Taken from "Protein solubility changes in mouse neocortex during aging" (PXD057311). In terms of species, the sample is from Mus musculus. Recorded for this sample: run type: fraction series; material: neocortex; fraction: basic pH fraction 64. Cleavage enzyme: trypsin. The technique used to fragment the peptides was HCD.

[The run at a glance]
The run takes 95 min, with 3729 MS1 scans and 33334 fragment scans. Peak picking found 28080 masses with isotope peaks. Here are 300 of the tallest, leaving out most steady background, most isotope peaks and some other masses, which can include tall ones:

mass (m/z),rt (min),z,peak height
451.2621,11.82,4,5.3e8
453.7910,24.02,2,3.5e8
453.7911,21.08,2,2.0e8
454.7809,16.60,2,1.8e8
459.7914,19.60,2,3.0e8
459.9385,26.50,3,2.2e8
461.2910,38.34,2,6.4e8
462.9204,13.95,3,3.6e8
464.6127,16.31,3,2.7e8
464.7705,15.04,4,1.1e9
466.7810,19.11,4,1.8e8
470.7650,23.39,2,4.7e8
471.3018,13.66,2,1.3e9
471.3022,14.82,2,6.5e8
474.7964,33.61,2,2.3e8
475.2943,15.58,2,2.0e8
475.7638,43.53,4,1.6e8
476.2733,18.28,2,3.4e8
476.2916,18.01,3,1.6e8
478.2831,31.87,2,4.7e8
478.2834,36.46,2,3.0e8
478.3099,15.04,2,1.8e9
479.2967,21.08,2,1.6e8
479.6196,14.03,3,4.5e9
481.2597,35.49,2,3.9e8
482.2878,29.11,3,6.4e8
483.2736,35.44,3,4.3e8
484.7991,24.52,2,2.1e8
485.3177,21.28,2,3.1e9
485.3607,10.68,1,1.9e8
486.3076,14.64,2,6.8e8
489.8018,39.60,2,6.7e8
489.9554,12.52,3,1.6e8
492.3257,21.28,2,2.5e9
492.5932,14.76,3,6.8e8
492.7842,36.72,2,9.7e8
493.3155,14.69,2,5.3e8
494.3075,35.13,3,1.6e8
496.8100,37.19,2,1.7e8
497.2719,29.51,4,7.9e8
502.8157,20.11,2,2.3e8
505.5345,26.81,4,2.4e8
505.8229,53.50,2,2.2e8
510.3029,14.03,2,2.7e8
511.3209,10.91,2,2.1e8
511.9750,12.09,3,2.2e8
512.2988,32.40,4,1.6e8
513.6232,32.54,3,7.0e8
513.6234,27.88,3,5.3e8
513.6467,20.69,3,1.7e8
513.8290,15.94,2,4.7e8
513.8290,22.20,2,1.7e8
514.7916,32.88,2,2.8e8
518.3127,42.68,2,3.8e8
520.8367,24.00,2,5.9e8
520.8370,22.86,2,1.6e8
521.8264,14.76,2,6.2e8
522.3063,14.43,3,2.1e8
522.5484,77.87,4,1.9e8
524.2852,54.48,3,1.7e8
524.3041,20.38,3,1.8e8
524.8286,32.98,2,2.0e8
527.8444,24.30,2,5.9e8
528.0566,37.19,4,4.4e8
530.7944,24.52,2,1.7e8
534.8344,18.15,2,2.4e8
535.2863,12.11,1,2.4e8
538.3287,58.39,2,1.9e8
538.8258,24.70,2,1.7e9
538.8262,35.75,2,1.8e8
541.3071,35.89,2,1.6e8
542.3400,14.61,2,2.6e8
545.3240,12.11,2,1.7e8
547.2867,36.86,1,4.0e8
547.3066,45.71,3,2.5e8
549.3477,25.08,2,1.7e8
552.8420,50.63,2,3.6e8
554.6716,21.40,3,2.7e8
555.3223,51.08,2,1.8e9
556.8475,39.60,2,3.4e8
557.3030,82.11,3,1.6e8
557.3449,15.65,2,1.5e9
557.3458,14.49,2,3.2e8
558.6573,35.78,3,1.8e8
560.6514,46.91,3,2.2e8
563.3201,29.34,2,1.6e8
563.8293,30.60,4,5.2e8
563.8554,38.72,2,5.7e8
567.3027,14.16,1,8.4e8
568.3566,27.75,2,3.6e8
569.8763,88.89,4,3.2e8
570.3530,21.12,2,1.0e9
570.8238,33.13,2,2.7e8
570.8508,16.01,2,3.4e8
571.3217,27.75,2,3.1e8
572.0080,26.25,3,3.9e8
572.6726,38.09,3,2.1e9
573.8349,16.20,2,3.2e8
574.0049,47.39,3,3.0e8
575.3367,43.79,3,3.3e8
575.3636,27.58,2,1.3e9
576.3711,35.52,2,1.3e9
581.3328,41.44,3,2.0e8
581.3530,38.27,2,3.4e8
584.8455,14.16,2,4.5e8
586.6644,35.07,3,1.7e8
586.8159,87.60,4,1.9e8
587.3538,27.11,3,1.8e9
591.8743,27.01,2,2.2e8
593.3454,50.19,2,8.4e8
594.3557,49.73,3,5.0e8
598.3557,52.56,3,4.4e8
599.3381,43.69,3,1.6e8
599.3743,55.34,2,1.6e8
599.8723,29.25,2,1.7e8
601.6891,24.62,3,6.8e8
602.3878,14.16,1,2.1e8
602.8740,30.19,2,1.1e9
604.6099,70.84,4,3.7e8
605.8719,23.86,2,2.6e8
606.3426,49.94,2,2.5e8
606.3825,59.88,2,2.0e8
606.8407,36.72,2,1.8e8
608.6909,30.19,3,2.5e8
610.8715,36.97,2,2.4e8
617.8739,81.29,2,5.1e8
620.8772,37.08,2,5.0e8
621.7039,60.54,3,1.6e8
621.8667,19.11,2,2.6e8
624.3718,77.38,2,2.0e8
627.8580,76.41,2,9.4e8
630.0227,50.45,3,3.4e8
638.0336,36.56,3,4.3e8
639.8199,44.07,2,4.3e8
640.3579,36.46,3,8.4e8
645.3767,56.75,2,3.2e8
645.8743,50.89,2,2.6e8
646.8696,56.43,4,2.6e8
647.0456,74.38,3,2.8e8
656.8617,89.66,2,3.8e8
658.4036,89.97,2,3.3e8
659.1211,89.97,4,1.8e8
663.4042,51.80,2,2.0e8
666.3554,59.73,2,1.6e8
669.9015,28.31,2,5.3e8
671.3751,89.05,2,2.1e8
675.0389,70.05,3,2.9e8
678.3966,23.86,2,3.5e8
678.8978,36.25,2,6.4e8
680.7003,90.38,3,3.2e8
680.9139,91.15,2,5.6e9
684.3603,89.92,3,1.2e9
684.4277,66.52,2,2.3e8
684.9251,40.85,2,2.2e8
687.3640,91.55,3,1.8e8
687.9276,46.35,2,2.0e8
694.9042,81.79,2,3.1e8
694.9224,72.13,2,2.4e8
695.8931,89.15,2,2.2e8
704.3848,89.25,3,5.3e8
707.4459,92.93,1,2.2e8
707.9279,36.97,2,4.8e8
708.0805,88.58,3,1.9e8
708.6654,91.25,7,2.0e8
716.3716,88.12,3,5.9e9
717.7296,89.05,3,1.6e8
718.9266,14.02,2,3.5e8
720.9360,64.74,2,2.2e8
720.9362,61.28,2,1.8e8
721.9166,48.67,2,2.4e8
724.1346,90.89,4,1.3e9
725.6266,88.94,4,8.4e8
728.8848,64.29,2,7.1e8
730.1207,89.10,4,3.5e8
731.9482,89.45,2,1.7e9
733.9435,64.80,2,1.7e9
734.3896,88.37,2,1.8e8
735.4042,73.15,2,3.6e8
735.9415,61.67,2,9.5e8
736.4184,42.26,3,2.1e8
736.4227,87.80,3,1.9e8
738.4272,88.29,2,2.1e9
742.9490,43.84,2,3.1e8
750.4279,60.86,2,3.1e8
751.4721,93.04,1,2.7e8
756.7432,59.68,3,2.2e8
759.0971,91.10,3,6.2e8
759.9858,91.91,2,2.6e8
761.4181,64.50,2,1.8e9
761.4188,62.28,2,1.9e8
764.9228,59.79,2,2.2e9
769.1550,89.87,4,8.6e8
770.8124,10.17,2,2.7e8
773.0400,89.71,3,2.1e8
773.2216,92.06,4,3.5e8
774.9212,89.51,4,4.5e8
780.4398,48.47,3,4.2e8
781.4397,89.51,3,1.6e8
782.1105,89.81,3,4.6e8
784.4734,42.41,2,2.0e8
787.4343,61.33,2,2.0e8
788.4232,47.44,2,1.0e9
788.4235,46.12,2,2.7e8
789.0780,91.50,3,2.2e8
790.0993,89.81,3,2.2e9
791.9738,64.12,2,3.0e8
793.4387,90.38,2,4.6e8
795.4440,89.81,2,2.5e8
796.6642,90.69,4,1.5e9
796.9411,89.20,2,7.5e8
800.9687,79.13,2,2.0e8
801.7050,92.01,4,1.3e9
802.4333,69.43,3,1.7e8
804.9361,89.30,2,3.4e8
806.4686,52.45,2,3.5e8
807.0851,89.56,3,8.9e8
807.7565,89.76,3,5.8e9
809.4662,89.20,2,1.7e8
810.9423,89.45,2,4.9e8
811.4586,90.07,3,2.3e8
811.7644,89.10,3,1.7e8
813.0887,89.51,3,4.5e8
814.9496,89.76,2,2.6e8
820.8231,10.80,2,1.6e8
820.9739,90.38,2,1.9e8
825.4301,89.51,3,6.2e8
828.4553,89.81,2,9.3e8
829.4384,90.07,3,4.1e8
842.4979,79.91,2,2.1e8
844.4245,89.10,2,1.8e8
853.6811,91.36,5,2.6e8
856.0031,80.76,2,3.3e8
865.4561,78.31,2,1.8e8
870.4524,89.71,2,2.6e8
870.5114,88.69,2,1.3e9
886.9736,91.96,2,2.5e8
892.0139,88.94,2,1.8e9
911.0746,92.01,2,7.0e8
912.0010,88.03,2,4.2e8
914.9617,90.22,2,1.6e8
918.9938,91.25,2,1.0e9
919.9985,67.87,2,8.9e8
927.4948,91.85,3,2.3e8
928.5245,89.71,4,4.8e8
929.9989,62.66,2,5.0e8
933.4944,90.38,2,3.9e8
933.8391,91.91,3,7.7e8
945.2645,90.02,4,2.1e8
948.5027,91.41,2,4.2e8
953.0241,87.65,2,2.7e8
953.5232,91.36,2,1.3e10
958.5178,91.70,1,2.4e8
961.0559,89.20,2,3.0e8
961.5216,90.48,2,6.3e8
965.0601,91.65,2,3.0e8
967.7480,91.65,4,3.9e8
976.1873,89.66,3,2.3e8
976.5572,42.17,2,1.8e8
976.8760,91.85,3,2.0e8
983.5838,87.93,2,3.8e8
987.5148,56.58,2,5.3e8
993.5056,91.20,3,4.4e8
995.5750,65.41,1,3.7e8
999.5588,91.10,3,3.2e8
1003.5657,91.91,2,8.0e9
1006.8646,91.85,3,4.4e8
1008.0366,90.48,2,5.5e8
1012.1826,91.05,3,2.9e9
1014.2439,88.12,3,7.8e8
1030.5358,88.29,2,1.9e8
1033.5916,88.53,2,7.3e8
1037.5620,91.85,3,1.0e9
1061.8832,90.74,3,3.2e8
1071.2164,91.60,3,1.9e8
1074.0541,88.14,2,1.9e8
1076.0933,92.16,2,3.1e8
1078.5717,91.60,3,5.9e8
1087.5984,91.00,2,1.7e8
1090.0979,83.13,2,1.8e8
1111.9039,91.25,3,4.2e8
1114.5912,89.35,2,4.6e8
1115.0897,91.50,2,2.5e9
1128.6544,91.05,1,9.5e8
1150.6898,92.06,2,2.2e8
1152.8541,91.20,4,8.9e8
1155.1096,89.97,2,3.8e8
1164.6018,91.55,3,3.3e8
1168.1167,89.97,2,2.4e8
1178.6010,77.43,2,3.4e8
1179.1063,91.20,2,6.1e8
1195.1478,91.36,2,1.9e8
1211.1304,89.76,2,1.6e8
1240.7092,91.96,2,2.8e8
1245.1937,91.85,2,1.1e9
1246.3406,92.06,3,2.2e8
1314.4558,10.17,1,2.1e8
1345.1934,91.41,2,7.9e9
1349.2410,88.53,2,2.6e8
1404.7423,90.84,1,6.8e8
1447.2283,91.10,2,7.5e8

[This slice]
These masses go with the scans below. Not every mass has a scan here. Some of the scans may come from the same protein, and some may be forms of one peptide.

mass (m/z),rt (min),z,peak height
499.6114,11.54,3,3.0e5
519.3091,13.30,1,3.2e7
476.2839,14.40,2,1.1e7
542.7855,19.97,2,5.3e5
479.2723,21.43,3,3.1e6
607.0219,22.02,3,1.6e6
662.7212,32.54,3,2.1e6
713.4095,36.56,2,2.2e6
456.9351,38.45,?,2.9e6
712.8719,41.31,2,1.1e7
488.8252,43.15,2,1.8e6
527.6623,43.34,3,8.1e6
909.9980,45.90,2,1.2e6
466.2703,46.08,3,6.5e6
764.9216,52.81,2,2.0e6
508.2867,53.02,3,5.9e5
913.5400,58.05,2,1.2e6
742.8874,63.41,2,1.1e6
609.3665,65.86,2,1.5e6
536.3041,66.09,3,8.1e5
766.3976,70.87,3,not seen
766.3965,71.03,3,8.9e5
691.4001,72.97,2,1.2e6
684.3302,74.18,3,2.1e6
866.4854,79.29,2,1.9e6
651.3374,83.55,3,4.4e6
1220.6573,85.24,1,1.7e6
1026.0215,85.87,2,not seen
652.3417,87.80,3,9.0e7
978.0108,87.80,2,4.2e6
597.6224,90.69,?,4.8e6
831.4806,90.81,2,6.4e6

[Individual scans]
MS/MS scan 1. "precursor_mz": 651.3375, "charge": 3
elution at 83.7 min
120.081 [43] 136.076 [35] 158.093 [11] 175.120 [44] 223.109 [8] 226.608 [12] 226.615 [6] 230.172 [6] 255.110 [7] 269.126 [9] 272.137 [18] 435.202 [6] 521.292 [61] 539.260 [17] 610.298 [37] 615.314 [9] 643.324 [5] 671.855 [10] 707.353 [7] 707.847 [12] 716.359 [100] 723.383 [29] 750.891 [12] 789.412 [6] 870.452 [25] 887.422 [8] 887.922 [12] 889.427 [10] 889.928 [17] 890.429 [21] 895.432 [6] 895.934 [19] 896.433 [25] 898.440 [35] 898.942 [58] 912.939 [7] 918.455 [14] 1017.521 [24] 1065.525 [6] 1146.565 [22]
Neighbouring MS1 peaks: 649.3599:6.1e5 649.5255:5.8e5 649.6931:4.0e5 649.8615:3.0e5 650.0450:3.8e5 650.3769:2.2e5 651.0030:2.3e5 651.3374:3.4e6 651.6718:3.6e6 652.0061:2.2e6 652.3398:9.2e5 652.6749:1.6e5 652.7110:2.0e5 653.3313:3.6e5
Peak assignments:
716.359	y11++
521.292	b2
175.120	y1
120.081	imm(F)
610.298	y5
136.076	imm(Y)
723.383	y6
870.452	y7
1017.521	y8
1146.565	y9
272.137	y2-NH3
539.260	y4
918.455	b5-NH3
750.891	b10++
707.847	y11-NH3++
158.093	y1-NH3
671.855	b8++
615.314	b7++
707.353	y11-H2O++
789.412	b4-NH3
1065.525	b6-NH3
435.202	y3-NH3
226.615	y3++
643.324	y10-NH3++
Best match: [TMTpro]-TDEREFFLASYNR
Estimated probability: 99%
Other possibilities: none in contention
From: Tubulin--tyrosine ligase (Ttl, P38585)

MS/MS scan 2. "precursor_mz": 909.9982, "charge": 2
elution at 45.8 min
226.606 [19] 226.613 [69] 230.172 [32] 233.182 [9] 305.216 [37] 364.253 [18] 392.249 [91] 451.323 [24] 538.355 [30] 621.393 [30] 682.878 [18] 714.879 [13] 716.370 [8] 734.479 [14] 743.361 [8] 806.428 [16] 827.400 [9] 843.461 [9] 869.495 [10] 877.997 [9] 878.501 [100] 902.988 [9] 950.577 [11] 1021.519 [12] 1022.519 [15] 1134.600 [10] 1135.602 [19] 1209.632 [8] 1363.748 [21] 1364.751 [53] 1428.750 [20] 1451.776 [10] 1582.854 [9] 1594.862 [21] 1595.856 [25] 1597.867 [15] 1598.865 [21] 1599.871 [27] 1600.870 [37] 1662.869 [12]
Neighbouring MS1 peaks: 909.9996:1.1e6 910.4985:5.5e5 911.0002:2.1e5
Peak assignments:
392.249	b1
305.216	intact tag
538.355	y2
621.393	y3-CH4SO
451.323	y1
1363.748	y10-CH4SO
364.253	a1
806.428	b5
734.479	y4-CH4SO
1021.519	b7
1134.600	b8
877.997	precursor-CH4SO++
Best match: [TMTpro]-SPSTESQLM[Oxidation]SK[TMTpro]
Estimated probability: 99%
Other possibilities: none in contention
From: Beta-adducin (Add2, Q9QYB8)

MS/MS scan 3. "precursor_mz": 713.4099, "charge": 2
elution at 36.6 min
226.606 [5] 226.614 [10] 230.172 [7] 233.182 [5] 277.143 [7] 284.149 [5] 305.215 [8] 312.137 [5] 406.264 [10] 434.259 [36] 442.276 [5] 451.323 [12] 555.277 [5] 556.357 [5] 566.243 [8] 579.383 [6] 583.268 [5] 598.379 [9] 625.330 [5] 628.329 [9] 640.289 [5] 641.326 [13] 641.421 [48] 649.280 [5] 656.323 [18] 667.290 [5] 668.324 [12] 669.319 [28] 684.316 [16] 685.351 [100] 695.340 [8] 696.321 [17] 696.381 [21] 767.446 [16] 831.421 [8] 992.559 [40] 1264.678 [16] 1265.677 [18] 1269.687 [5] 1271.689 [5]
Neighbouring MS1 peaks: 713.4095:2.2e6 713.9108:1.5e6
Peak assignments:
992.559	y6
434.259	b1
767.446	y4
451.323	y1
406.264	a1
305.215	intact tag
579.383	y2
Best match: [TMTpro]-EPQGMQK[TMTpro]
Estimated probability: 98%
Other possibilities: none in contention
From: Muscular LMNA-interacting protein (Mlip, Q5FW52)

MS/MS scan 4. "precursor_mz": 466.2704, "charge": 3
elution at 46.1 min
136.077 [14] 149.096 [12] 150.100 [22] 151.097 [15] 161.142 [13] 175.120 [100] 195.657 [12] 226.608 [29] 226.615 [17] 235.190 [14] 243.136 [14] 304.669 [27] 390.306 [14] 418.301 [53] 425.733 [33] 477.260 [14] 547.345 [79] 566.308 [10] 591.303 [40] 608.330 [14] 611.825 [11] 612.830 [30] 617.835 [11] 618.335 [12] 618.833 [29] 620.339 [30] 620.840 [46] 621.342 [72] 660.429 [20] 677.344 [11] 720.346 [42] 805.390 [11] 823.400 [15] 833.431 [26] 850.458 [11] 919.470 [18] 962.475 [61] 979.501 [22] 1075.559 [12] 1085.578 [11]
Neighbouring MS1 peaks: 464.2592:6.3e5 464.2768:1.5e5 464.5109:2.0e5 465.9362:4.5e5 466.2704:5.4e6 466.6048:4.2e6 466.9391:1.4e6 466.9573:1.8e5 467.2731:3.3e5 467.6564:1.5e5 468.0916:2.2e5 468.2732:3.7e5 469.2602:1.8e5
Peak assignments:
175.120	y1
547.345	b2
962.475	y7-NH3
418.301	b1
720.346	y5-NH3
591.303	y4-NH3
425.733	y6++
304.669	y4++
833.431	y6-NH3
979.501	y7
660.429	b3
608.330	y4
243.136	EL internal
477.260	y3-NH3
136.077	imm(Y)
390.306	a1
850.458	y6
Best match: [TMTpro]-IELENYRR
Estimated probability: 99%
Other possibilities: none in contention
From: [F-actin]-monooxygenase MICAL3 (Mical3, Q8CJ19)

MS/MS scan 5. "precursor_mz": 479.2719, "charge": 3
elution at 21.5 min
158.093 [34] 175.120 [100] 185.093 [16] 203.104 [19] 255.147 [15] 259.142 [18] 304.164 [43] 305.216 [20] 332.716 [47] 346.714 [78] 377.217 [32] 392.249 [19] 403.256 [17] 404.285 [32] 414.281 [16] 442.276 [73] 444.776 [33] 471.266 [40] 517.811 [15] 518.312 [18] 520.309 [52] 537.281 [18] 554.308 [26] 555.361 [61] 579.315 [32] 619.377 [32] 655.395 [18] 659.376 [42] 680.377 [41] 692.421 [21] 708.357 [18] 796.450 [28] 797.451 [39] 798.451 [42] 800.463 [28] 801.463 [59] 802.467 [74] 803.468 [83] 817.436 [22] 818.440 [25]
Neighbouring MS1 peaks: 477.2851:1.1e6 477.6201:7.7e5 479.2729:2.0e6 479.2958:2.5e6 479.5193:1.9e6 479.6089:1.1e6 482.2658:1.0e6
Peak assignments:
175.120	y1
520.309	b2
680.377	y5
158.093	y1-NH3
619.377	b3
817.436	y6
305.216	intact tag
392.249	b1
Best match: [TMTpro]-SQVHTLQYR
Estimated probability: 99%
Other possibilities: none in contention
From: Ectonucleotide pyrophosphatase/phosphodiesterase family member 5 (Enpp5, Q9EQG7)

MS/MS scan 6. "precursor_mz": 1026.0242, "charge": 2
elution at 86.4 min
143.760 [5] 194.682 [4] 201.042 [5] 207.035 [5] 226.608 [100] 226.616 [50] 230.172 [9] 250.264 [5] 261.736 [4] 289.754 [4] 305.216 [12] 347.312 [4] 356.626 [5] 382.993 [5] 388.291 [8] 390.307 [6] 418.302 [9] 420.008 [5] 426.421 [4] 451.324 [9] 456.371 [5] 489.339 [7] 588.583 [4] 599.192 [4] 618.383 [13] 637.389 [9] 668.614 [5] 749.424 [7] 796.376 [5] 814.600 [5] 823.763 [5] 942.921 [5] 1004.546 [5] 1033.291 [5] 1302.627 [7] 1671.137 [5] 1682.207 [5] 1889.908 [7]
Peak assignments:
618.383	b3
305.216	intact tag
418.302	b1
637.389	y3
749.424	b4
1302.627	y10
489.339	b2
390.307	a1
Best match: [TMTpro]-LAEMYGGGESDK[TMTpro]DA
Estimated probability: 90%
Other possibilities: none in contention
From: Cadherin-10 (Cdh10, P70408)

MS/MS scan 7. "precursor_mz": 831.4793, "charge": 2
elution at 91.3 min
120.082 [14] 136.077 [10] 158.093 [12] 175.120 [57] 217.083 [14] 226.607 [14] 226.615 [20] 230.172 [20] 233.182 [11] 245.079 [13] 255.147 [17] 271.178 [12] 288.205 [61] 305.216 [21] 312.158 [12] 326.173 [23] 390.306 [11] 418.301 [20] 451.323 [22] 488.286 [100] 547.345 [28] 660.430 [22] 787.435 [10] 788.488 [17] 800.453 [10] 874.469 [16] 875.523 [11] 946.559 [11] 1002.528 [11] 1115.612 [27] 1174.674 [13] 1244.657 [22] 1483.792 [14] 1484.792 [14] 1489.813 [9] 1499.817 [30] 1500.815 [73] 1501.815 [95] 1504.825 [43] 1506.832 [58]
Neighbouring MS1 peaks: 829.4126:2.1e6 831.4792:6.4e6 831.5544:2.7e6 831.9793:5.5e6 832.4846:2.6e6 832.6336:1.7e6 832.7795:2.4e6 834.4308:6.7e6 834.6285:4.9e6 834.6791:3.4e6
Peak assignments:
488.286	y4
288.205	y2
175.120	y1
547.345	b2
1115.612	y10
660.430	b3
1244.657	y11
305.216	intact tag
418.301	b1
788.488	b4
874.469	y8
1174.674	b8
271.178	y2-NH3
158.093	y1-NH3
875.523	b5
1002.528	y9
946.559	b6
390.306	a1
787.435	y7
Best match: [TMTpro]-LELQSALDAEIR
Estimated probability: 99%
Other possibilities: none in contention
From: Serine/threonine-protein kinase MRCK alpha (Cdc42bpa, Q3UU96)

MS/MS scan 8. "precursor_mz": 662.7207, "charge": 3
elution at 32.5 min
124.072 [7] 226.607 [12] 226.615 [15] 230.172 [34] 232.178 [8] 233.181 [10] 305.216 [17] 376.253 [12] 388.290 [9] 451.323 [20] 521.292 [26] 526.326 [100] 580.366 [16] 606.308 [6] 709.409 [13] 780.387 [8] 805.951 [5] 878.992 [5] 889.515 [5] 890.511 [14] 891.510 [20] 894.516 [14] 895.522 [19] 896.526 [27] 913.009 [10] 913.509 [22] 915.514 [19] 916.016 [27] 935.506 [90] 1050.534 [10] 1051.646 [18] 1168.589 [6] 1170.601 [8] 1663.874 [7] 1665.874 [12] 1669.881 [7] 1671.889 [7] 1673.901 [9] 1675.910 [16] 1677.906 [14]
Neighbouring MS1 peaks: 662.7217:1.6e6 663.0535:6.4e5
Peak assignments:
526.326	b4++
935.506	y5
451.323	y1
1051.646	b4
305.216	intact tag
580.366	y2
709.409	y3
376.253	b1
1050.534	y6
805.951	y8++
Best match: [TMTpro]-AK[TMTpro]QDPEEEK[TMTpro]
Estimated probability: 99%
Other possibilities: none in contention
From: Ephrin type-A receptor 5 (Epha5, Q60629)

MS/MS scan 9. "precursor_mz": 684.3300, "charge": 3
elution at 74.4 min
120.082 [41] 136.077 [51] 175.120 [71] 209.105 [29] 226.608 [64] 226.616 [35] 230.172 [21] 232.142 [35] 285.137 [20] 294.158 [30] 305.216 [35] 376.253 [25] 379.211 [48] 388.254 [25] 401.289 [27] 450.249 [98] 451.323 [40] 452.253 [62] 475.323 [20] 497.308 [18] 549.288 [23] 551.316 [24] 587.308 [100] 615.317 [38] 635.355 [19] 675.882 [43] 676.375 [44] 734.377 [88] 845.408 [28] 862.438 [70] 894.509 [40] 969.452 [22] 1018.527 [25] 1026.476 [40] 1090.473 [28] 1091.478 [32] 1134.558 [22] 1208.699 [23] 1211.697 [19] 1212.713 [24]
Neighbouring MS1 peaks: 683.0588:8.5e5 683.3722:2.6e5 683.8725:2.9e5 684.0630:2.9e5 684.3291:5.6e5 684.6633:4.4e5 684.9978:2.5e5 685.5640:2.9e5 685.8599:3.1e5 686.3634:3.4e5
Peak assignments:
587.308	y5
450.249	y4
734.377	y6
175.120	y1
862.438	y7
452.253	b1
136.077	imm(Y)
379.211	y3
120.082	imm(F)
1026.476	b7-CH4SO
615.317	b2
232.142	y2
305.216	intact tag
1091.478	b7 isotope
294.158	y5++
209.105	HA internal
845.408	y7-NH3
1090.473	b7
1018.527	y9
551.316	b2-CH4SO
969.452	b6-CH4SO
285.137	FH internal
Best match: [TMTpro]-M[Oxidation]YSTDDGVQFHAFGR
Estimated probability: 99%
Other possibilities: none in contention
From: 116 kDa U5 small nuclear ribonucleoprotein component (Eftud2, O08810)

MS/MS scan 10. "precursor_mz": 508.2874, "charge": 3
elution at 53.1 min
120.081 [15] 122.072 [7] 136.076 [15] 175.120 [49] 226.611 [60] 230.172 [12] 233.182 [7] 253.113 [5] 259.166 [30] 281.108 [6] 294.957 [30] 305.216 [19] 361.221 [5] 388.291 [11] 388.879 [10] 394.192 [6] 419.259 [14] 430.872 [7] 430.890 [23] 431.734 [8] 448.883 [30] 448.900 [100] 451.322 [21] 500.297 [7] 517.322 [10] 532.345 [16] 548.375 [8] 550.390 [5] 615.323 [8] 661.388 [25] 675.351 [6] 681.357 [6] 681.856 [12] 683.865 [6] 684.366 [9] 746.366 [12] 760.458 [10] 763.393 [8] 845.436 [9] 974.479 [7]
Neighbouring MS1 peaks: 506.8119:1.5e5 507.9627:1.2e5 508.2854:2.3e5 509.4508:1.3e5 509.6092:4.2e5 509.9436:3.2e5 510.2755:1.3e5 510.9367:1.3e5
Peak assignments:
175.120	y1
259.166	y4++
661.388	b3
305.216	intact tag
532.345	b2
419.259	b1
746.366	y6-NH3
517.322	y4
760.458	b4
845.436	y7-NH3
431.734	y7++
763.393	y6
615.323	y5-NH3
974.479	y8-NH3
500.297	y4-NH3
Best match: [TMTpro]-NLEVMDSVRR
Estimated probability: 99%
Other possibilities: none in contention
From: Protein Wnt-4 (Wnt4, P22724)

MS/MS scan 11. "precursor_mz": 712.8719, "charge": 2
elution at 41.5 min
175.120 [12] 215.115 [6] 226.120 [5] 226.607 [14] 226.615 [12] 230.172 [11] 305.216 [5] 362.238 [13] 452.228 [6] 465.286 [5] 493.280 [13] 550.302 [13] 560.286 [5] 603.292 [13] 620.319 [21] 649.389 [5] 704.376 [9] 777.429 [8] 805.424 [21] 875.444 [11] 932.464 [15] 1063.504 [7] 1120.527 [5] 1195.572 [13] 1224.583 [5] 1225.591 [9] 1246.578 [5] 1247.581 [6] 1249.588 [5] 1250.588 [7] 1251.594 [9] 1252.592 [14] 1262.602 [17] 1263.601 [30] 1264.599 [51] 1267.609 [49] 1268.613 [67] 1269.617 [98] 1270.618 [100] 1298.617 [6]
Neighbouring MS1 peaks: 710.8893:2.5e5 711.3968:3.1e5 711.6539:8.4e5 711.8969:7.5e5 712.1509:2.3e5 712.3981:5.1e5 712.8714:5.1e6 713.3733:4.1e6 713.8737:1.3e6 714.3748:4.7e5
Peak assignments:
805.424	b6
620.319	y6
932.464	y10
603.292	y6-NH3
362.238	b1
550.302	b3
493.280	b2
175.120	y1
875.444	y9
704.376	b5
777.429	a6
1063.504	y11
452.228	y4
215.115	y2-NH3
465.286	a2
305.216	intact tag
226.120	PAG internal
Best match: [TMTpro]-GMGPGTPAGYGR
Estimated probability: 99%
Other possibilities: none in contention
From: Splicing factor, proline- and glutamine-rich (Sfpq, Q8VIJ6)

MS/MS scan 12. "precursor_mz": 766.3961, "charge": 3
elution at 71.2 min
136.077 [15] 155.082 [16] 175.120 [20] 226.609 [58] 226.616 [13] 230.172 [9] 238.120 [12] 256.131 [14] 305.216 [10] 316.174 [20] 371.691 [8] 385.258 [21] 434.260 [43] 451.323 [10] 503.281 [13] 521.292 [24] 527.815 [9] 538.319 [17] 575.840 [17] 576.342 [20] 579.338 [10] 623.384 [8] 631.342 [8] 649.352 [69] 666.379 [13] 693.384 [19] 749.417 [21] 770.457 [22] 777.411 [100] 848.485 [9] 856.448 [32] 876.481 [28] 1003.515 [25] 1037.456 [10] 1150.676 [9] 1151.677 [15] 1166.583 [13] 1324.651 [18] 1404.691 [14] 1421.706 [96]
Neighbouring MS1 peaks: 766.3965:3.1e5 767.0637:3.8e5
Peak assignments:
777.411	b4
1421.706	y12
649.352	b3
434.260	b1
856.448	y7
876.481	b5
1003.515	y8
521.292	b2
749.417	a4
385.258	y3
175.120	y1
693.384	y6
1324.651	y11
155.082	PG internal
136.077	imm(Y)
256.131	PGT internal
1404.691	y12-NH3
1166.583	y9
503.281	b2-H2O
238.120	PGT-H2O internal
305.216	intact tag
579.338	y5
848.485	a5
631.342	b3-H2O
Best match: [TMTpro]-ESQQVPGTYFYNGHPIR
Estimated probability: 99%
Other possibilities: none in contention
From: CST complex subunit STN1 (Stn1, Q8K2X3)

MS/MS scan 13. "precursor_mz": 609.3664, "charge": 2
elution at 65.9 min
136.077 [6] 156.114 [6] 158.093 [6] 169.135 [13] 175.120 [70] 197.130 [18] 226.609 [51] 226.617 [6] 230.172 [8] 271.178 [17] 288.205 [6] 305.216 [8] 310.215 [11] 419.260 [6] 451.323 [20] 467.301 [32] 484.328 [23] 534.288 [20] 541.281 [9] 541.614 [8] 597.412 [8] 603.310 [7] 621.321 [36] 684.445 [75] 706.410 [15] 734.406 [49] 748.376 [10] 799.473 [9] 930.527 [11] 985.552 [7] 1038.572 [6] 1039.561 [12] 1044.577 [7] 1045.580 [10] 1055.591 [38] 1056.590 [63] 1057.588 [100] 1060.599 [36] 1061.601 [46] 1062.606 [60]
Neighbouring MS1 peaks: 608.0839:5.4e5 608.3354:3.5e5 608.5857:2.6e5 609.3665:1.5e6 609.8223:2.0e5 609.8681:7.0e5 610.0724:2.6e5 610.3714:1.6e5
Peak assignments:
684.445	y6
175.120	y1
734.406	b4
621.321	b3
467.301	y4-NH3
484.328	y4
534.288	b2
271.178	y2-NH3
706.410	a4
930.527	b6
310.215	IPV internal
799.473	y7
305.216	intact tag
597.412	y5
603.310	b3-H2O
288.205	y2
158.093	y1-NH3
419.260	b1
Best match: [TMTpro]-NDSIPVLR
Estimated probability: 99%
Other possibilities: none in contention
From: Isoform 2 of Mitochondrial fission factor (Mff, Q6PCP5-2)

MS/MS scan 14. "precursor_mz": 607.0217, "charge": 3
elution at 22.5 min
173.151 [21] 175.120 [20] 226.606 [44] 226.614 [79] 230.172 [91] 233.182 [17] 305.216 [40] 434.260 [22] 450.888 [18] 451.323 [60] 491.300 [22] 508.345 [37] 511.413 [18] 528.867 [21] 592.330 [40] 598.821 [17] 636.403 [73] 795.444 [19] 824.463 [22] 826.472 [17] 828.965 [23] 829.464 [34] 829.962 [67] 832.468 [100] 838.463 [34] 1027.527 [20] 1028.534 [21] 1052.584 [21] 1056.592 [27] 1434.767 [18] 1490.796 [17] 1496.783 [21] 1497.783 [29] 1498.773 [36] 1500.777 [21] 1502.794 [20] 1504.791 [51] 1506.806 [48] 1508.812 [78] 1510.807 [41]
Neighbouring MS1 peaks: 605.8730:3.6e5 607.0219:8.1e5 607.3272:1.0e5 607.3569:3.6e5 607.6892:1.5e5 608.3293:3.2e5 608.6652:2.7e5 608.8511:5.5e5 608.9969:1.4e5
Peak assignments:
636.403	y4
451.323	y1
305.216	intact tag
592.330	b5++
508.345	y2
838.463	y6
434.260	b1
491.300	b3++
Best match: [TMTpro]-EK[TMTpro]DSDGAGK[TMTpro]
Estimated probability: 99%
Other possibilities: none in contention
From: [F-actin]-monooxygenase MICAL3 (Mical3, Q8CJ19)

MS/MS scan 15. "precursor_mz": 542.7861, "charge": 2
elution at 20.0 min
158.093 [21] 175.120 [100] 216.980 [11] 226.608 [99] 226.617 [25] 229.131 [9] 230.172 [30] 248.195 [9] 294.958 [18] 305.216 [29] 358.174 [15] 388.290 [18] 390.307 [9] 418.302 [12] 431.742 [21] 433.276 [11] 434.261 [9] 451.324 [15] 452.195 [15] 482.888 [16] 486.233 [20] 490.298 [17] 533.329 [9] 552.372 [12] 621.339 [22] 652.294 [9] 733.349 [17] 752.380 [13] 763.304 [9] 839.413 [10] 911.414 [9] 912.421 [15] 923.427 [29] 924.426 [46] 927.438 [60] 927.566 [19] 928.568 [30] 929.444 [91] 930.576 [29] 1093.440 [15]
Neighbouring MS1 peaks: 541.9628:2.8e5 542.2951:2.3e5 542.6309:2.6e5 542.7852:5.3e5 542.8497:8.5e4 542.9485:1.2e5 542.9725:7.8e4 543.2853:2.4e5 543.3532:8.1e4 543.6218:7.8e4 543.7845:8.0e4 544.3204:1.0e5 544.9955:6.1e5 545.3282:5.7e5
Peak assignments:
175.120	y1
305.216	intact tag
621.339	b3
158.093	y1-NH3
490.298	b2
752.380	b4
433.276	b1
839.413	b5
652.294	y6
229.131	y2-NH3
Best match: [TMTpro]-QGMMSAR
Estimated probability: 99%
Other possibilities: none in contention
From: E3 ubiquitin-protein ligase UBR5 (Ubr5, Q80TP3)

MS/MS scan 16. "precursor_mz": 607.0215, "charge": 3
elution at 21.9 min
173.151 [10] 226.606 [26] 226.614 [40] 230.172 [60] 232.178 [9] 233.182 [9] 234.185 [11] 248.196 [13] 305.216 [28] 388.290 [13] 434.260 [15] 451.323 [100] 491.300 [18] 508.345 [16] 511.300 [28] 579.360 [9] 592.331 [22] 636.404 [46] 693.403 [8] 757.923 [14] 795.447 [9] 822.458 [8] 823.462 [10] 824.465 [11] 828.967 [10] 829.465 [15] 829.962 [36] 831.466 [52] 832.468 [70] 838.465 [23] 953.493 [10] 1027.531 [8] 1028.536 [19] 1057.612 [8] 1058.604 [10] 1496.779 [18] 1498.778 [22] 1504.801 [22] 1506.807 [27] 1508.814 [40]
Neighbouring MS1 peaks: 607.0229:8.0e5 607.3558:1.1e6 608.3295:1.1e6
The same precursor as scan 14. Recurring here: that scan's b1, b3++, b5++, y1, y2, y4 and y6.
Peak assignments:
451.323	y1
636.404	y4
305.216	intact tag
838.465	y6
592.331	b5++
491.300	b3++
508.345	y2
434.260	b1
953.493	y7
693.403	y8++
Best match: [TMTpro]-EK[TMTpro]DSDGAGK[TMTpro]
Estimated probability: 99%
Other possibilities: none in contention
From: [F-actin]-monooxygenase MICAL3 (Mical3, Q8CJ19)

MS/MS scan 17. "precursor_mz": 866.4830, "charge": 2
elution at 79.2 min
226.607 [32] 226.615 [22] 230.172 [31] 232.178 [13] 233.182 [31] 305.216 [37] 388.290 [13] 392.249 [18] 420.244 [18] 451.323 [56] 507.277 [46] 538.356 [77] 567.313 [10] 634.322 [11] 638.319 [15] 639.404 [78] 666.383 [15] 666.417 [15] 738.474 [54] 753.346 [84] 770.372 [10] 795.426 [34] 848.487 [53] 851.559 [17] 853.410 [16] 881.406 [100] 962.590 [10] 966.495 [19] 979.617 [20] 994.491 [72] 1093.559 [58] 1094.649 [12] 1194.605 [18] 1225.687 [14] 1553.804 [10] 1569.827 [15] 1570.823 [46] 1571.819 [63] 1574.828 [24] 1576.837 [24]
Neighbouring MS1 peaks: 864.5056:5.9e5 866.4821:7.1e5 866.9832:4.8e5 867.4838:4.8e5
Peak assignments:
881.406	b5
753.346	b4
639.404	y3
538.356	y2
994.491	b6
1093.559	b7
451.323	y1
738.474	y4
507.277	b2
305.216	intact tag
979.617	y6
966.495	a6
392.249	b1
1194.605	b8
851.559	y5
853.410	a5
638.319	b3
1225.687	y8
1094.649	y7
962.590	y6-NH3
Best match: [TMTpro]-SDMDQIVTSK[TMTpro]
Estimated probability: 99%
Other possibilities: none in contention
From: Protein Niban 1 (Niban1, Q3UW53)

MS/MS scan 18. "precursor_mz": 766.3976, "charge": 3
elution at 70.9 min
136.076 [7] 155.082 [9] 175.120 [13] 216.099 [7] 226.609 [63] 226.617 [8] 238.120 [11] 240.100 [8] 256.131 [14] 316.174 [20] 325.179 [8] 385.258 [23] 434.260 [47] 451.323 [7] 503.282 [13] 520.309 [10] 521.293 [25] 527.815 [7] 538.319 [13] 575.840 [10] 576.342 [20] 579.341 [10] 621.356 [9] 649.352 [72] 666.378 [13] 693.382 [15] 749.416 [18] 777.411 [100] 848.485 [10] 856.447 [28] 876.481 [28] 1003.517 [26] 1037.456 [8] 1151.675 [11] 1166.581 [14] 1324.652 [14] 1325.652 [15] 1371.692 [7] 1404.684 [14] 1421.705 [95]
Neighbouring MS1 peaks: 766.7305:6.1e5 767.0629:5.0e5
Same precursor as scan 12 and at about the same time. The peaks in common include scan 12's y3, y5, y6, y7, y8, y9, y11 and y12.
Peak assignments:
777.411	b4
1421.705	y12
649.352	b3
434.260	b1
856.447	y7
876.481	b5
1003.517	y8
521.293	b2
385.258	y3
749.416	a4
693.382	y6
1325.652	y11 isotope
1166.581	y9
1324.652	y11
256.131	PGT internal
1404.684	y12-NH3
503.282	b2-H2O
175.120	y1
238.120	PGT-H2O internal
579.341	y5
848.485	a5
155.082	PG internal
621.356	a3
136.076	imm(Y)
216.099	SQ internal
Best match: [TMTpro]-ESQQVPGTYFYNGHPIR
Estimated probability: 99%
Other possibilities: none in contention
From: CST complex subunit STN1 (Stn1, Q8K2X3)

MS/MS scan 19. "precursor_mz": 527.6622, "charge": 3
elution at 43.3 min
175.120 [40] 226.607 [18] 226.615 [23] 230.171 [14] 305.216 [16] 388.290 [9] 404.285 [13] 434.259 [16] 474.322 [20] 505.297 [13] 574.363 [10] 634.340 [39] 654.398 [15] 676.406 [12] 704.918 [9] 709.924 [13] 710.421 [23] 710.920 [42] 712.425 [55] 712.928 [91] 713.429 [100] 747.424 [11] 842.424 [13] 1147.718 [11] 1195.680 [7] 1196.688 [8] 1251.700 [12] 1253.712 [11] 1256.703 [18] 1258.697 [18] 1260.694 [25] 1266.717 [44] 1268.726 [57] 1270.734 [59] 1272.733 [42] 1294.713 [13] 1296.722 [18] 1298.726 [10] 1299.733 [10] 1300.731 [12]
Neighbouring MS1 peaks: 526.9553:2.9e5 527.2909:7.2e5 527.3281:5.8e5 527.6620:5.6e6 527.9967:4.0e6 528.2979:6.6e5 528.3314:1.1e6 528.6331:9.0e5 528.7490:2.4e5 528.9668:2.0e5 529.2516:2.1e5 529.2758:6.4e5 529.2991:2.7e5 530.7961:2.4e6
Peak assignments:
175.120	y1
634.340	b3
474.322	y5++
305.216	intact tag
434.259	b1
654.398	b6++
505.297	b2
1147.718	y7
747.424	b4
574.363	y7++
Best match: [TMTpro]-EAELQK[TMTpro]VR
Estimated probability: 99%
Other possibilities: none in contention
From: Eukaryotic translation initiation factor 3 subunit A (Eif3a, P23116)

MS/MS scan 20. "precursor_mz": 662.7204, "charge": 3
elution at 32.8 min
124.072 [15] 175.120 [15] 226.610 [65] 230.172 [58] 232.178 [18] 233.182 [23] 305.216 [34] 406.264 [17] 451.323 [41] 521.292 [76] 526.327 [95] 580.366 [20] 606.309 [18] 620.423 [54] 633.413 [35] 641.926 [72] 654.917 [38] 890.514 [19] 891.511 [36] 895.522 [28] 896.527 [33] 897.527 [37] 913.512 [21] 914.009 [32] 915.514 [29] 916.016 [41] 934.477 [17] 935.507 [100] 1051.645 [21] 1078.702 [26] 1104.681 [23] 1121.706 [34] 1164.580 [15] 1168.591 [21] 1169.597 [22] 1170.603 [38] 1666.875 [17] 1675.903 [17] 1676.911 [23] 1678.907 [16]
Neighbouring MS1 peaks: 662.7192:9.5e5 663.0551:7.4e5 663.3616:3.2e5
The same precursor as scan 8 and at about the same time. The peaks in common include scan 8's b4, b4++, y1, y2 and y5.
Peak assignments:
935.507	y5
526.327	b4++
451.323	y1
305.216	intact tag
1051.645	b4
580.366	y2
Best match: [TMTpro]-AK[TMTpro]QDPEEEK[TMTpro]
Estimated probability: 90%
Other possibilities: none in contention
From: Ephrin type-A receptor 5 (Epha5, Q60629)

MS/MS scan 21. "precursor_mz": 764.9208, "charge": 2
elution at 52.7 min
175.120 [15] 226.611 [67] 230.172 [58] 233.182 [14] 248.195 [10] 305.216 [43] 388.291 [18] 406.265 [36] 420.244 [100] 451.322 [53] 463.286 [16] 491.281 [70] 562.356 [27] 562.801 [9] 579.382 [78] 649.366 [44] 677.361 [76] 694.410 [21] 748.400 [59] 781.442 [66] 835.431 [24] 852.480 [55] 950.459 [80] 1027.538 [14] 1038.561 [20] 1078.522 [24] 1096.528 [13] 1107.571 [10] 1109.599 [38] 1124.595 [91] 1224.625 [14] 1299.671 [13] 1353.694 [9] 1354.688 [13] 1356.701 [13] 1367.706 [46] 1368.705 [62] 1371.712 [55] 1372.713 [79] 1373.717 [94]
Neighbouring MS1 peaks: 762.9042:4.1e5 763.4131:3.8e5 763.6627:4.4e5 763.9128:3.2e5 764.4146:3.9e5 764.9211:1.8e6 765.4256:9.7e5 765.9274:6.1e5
Peak assignments:
420.244	b1
950.459	b6
579.382	y2
677.361	b3
491.281	b2
781.442	y4
748.400	b4
852.480	y5
451.322	y1
649.366	a3
305.216	intact tag
1109.599	y7
562.356	y2-NH3
835.431	b5
1078.522	b7
694.410	y3
1038.561	y6
463.286	a2
Best match: [TMTpro]-DAWASDQK[TMTpro]
Estimated probability: 99%
Other possibilities: none in contention
From: VPS35 endosomal protein-sorting factor-like (Vps35l, Q8BWQ6)

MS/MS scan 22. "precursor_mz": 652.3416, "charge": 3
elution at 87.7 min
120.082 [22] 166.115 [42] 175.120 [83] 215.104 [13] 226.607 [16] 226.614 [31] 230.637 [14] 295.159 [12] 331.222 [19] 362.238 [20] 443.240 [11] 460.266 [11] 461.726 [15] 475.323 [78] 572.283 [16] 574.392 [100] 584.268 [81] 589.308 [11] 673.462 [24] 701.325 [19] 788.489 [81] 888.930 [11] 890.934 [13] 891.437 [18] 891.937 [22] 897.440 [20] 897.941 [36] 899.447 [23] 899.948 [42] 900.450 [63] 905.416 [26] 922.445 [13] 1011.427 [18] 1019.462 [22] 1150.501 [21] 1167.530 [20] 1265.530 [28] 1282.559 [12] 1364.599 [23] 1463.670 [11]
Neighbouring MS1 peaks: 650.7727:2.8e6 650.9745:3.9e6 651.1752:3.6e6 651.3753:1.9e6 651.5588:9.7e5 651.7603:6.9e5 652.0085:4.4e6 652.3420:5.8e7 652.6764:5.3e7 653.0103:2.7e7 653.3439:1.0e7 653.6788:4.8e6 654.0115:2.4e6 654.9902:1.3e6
Peak assignments:
574.392	b3
175.120	y1
584.268	y9++
788.489	b5
475.323	b2
166.115	y2++
1265.530	y10-NH3
905.416	y7-NH3
673.462	b4
1364.599	y11-NH3
1019.462	y8-NH3
120.082	imm(F)
1150.501	y9-NH3
1167.530	y9
362.238	b1
331.222	y2
701.325	y5-NH3
572.283	y4-NH3
461.726	y7++
230.637	y3++
922.445	y7
215.104	VD internal
1282.559	y10
295.159	y4++
460.266	y3
1463.670	y12-NH3
443.240	y3-NH3
589.308	y4
Best match: [TMTpro]-GLVVDMNGFEEERR
Estimated probability: 99%
Other possibilities: none in contention
From: Alanine--tRNA ligase, cytoplasmic (Aars1, Q8BGQ7)

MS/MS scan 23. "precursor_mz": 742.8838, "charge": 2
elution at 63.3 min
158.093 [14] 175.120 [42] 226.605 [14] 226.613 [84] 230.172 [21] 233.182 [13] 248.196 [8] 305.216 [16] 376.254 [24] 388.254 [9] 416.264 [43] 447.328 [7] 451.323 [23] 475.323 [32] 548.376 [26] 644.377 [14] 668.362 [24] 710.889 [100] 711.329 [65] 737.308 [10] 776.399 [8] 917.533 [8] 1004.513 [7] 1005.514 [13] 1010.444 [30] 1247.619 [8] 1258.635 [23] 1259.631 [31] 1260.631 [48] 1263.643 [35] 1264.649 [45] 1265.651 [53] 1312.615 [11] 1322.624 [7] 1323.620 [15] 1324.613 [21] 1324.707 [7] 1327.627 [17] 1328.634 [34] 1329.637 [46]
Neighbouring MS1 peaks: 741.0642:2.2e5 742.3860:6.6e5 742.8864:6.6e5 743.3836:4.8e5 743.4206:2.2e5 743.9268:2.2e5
Peak assignments:
711.329	y6
175.120	y1
475.323	b2
1010.444	y9
376.254	b1
305.216	intact tag
158.093	y1-NH3
447.328	a2
Best match: [TMTpro]-AVPSDGNFSMR
Estimated probability: 90%
Other possibilities: none in contention
From: Aromatic-L-amino-acid decarboxylase (Ddc, O88533)

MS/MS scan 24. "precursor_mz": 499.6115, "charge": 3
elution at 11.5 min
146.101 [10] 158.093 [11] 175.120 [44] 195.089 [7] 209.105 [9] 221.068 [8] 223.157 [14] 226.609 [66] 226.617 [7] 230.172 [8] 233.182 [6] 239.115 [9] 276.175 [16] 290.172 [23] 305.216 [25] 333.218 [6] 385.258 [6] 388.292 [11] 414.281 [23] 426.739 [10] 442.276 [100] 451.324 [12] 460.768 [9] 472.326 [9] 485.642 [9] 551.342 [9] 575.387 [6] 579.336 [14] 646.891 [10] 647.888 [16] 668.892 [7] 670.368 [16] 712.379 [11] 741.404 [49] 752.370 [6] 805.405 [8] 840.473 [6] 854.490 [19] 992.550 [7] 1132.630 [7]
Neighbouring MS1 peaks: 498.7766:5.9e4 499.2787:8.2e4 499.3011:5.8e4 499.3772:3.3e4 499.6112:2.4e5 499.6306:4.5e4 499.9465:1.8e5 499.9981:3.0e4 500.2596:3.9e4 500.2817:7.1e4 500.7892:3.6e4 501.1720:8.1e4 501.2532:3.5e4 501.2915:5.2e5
Peak assignments:
442.276	b1
741.404	y7-CH4SO
175.120	y1
305.216	intact tag
414.281	a1
290.172	b2++
854.490	y8-CH4SO
670.368	y6-CH4SO
579.336	b2
158.093	y1-NH3
551.342	a2
805.405	y7
Best match: [TMTpro]-HHIANANLM[Oxidation]R
Estimated probability: 90%
Other possibilities: none in contention
From: Deoxyhypusine synthase (Dhps, Q3TXU5)

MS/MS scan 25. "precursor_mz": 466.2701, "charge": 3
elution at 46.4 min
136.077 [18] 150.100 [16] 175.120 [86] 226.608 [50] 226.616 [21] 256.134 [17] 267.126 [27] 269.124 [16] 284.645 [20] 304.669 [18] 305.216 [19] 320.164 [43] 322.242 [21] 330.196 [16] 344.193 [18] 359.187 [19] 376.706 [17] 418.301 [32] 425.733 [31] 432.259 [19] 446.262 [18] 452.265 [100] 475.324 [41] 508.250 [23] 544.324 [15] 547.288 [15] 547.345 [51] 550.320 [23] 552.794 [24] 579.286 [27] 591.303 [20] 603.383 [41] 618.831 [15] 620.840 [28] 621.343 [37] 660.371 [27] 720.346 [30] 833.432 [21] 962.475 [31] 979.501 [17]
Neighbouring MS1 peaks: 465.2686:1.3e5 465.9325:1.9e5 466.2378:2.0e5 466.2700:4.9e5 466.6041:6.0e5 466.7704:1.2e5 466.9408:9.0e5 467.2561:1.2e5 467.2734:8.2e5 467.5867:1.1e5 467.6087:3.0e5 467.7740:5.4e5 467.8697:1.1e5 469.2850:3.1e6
Same precursor as scan 4 and at about the same time. Shared peaks include scan 4's b1, b2, y1, y4++, y6++ and y7.
Peak assignments:
175.120	y1
547.345	b2
418.301	b1
962.475	y7-NH3
425.733	y6++
720.346	y5-NH3
833.432	y6-NH3
591.303	y4-NH3
305.216	intact tag
304.669	y4++
136.077	imm(Y)
979.501	y7
Best match: [TMTpro]-IELENYRR
Estimated probability: 98%
Other possibilities: none in contention
From: [F-actin]-monooxygenase MICAL3 (Mical3, Q8CJ19)

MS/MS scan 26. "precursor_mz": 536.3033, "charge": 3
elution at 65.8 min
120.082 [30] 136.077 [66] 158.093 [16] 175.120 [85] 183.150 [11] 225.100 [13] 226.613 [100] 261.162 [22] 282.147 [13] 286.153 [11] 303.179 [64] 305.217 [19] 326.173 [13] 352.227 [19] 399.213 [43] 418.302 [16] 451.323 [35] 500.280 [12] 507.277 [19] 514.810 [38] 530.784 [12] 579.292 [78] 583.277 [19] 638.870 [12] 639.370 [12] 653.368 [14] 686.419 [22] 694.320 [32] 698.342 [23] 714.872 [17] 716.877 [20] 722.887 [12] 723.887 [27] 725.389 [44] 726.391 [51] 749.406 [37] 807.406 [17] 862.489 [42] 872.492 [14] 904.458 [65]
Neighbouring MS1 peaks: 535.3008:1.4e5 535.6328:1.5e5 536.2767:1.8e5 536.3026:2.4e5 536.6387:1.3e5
Peak assignments:
175.120	y1
579.292	y4
904.458	y7
303.179	y2
514.810	b6++
694.320	y5
120.082	imm(F)
686.419	b3-NH3
352.227	b3++
305.217	intact tag
807.406	y6
418.302	b1
158.093	y1-NH3
326.173	PLD internal
530.784	y8++
286.153	y2-NH3
Best match: [TMTpro]-LERPLDFEQR
Estimated probability: 99%
Other possibilities: none in contention
From: Protocadherin-16 (Dchs1, E9PVD3)

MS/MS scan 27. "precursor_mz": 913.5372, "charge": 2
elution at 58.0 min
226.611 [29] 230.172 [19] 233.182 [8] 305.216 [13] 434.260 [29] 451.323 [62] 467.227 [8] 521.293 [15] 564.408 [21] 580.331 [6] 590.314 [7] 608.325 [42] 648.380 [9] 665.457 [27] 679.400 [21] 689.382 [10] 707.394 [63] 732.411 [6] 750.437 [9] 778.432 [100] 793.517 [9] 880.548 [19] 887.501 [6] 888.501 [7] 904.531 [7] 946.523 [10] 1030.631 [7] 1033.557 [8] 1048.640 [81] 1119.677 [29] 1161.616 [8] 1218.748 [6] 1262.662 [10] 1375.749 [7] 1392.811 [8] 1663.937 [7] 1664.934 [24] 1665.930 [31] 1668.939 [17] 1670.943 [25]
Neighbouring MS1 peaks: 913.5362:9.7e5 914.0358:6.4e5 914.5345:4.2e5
Peak assignments:
778.432	b5
1048.640	y7
707.394	b4
451.323	y1
608.325	b3
434.260	b1
1119.677	y8
665.457	y3
564.408	y2
679.400	a4
880.548	y5
521.293	b2
305.216	intact tag
689.382	b4-H2O
1262.662	b10
946.523	b7
793.517	y4
750.437	a5
1161.616	b9
1033.557	b8
1392.811	y11
1030.631	y7-H2O
590.314	b3-H2O
904.531	precursor-H2O++
1375.749	b11
580.331	a3
1218.748	y9
Best match: [TMTpro]-ESSVAPASQTIK[TMTpro]
Estimated probability: 99%
Other possibilities: none in contention
From: Suppressor of IKBKE 1 (Sike1, Q9CPR7)

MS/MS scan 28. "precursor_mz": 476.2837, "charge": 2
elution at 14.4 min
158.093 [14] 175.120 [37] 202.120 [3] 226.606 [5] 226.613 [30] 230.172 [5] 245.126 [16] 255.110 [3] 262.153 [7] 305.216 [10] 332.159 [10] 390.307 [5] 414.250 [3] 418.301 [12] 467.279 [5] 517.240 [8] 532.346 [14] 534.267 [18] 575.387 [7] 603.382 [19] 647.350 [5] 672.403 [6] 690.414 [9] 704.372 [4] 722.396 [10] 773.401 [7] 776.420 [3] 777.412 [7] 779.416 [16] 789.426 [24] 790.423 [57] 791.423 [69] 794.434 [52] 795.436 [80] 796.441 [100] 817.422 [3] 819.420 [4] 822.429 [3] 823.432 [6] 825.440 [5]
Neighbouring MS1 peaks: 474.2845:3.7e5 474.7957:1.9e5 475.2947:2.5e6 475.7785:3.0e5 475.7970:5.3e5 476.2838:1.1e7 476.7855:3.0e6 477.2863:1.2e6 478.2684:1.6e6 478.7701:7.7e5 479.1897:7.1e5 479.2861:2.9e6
Peak assignments:
175.120	y1
603.382	b4
534.267	y6
245.126	y2-NH3
532.346	b3
158.093	y1-NH3
418.301	b1
332.159	y3-NH3
305.216	intact tag
690.414	b5
517.240	y6-NH3
575.387	a4
262.153	y2
672.403	b5-H2O
467.279	precursor-H2O++
390.307	a1
Best match: [TMTpro]-IGGASSR
Estimated probability: 98%
Other possibilities: none in contention
From: Phosphatidylinositol-3,5-bisphosphate 3-phosphatase MTMR2 (Mtmr2, Q9Z2D1)

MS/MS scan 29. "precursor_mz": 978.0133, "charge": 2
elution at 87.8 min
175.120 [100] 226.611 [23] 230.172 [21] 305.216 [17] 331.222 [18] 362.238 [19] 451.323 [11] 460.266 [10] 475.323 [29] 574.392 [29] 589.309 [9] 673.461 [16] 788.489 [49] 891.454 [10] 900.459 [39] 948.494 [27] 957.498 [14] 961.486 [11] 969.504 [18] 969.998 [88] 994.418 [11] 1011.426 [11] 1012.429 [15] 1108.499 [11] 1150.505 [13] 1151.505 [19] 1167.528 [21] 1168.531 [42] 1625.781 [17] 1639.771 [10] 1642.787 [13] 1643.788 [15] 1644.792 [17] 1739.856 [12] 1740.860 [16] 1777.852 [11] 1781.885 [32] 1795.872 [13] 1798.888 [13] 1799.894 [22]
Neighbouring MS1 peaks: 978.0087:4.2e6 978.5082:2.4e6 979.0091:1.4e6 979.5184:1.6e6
Same neutral mass as scan 22, in a different charge state and at about the same time. Shared peaks include that scan's b3, b4, b5, y1, y2, y3, y4 and y9.
Peak assignments:
175.120	y1
788.489	b5
574.392	b3
475.323	b2
1167.528	y9
362.238	b1
1151.505	y9-NH3 isotope
969.504	precursor-NH3++
331.222	y2
305.216	intact tag
673.461	b4
1150.505	y9-NH3
460.266	y3
589.309	y4
Best match: [TMTpro]-GLVVDMNGFEEERR
Estimated probability: 99%
Other possibilities: none in contention
From: Alanine--tRNA ligase, cytoplasmic (Aars1, Q8BGQ7)

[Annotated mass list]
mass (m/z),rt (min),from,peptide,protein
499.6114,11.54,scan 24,[TMTpro]-HHIANANLM[Oxidation]R,Dhps
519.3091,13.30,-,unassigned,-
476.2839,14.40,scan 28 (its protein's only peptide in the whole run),[TMTpro]-IGGASSR,Mtmr2 (rests on one peptide)
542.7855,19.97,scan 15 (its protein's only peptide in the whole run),[TMTpro]-QGMMSAR,Ubr5 (rests on one peptide)
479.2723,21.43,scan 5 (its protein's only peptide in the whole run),[TMTpro]-SQVHTLQYR,Enpp5 (rests on one peptide)
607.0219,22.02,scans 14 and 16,[TMTpro]-EK[TMTpro]DSDGAGK[TMTpro],Mical3
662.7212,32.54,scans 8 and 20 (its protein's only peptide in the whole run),[TMTpro]-AK[TMTpro]QDPEEEK[TMTpro],Epha5 (rests on one peptide)
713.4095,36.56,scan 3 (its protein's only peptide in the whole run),[TMTpro]-EPQGMQK[TMTpro],Mlip (rests on one peptide)
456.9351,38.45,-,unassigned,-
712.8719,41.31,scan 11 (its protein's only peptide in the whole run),[TMTpro]-GMGPGTPAGYGR,Sfpq (rests on one peptide)
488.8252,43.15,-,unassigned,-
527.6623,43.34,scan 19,[TMTpro]-EAELQK[TMTpro]VR,Eif3a
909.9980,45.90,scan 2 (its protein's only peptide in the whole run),[TMTpro]-SPSTESQLM[Oxidation]SK[TMTpro],Add2 (rests on one peptide)
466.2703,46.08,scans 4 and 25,[TMTpro]-IELENYRR,Mical3
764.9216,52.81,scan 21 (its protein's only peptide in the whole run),[TMTpro]-DAWASDQK[TMTpro],Vps35l (rests on one peptide)
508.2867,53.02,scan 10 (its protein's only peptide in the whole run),[TMTpro]-NLEVMDSVRR,Wnt4 (rests on one peptide)
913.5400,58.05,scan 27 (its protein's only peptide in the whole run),[TMTpro]-ESSVAPASQTIK[TMTpro],Sike1 (rests on one peptide)
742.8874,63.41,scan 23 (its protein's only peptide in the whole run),[TMTpro]-AVPSDGNFSMR,Ddc (rests on one peptide)
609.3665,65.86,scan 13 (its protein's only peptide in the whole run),[TMTpro]-NDSIPVLR,Mff (rests on one peptide)
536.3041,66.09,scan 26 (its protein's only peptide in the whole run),[TMTpro]-LERPLDFEQR,Dchs1 (rests on one peptide)
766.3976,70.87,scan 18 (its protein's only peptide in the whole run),[TMTpro]-ESQQVPGTYFYNGHPIR,Stn1 (rests on one peptide)
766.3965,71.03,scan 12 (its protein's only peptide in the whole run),[TMTpro]-ESQQVPGTYFYNGHPIR,Stn1 (rests on one peptide)
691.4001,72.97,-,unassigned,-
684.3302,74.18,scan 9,[TMTpro]-M[Oxidation]YSTDDGVQFHAFGR,Eftud2
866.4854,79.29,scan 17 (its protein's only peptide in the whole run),[TMTpro]-SDMDQIVTSK[TMTpro],Niban1 (rests on one peptide)
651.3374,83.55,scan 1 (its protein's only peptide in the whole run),[TMTpro]-TDEREFFLASYNR,Ttl (rests on one peptide)
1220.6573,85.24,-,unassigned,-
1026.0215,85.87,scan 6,[TMTpro]-LAEMYGGGESDK[TMTpro]DA,Cdh10
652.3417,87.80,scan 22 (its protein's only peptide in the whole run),[TMTpro]-GLVVDMNGFEEERR,Aars1 (rests on one peptide)
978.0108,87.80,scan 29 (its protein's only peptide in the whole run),[TMTpro]-GLVVDMNGFEEERR,Aars1 (rests on one peptide)
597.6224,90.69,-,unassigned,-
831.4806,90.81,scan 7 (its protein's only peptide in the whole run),[TMTpro]-LELQSALDAEIR,Cdc42bpa (rests on one peptide)

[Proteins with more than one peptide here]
- Scans 4, 14, 16 and 25: 2 peptides of [F-actin]-monooxygenase MICAL3 (Mical3, Q8CJ19). These scans cover residues 672-680 and 891-898 of its 1993 residues.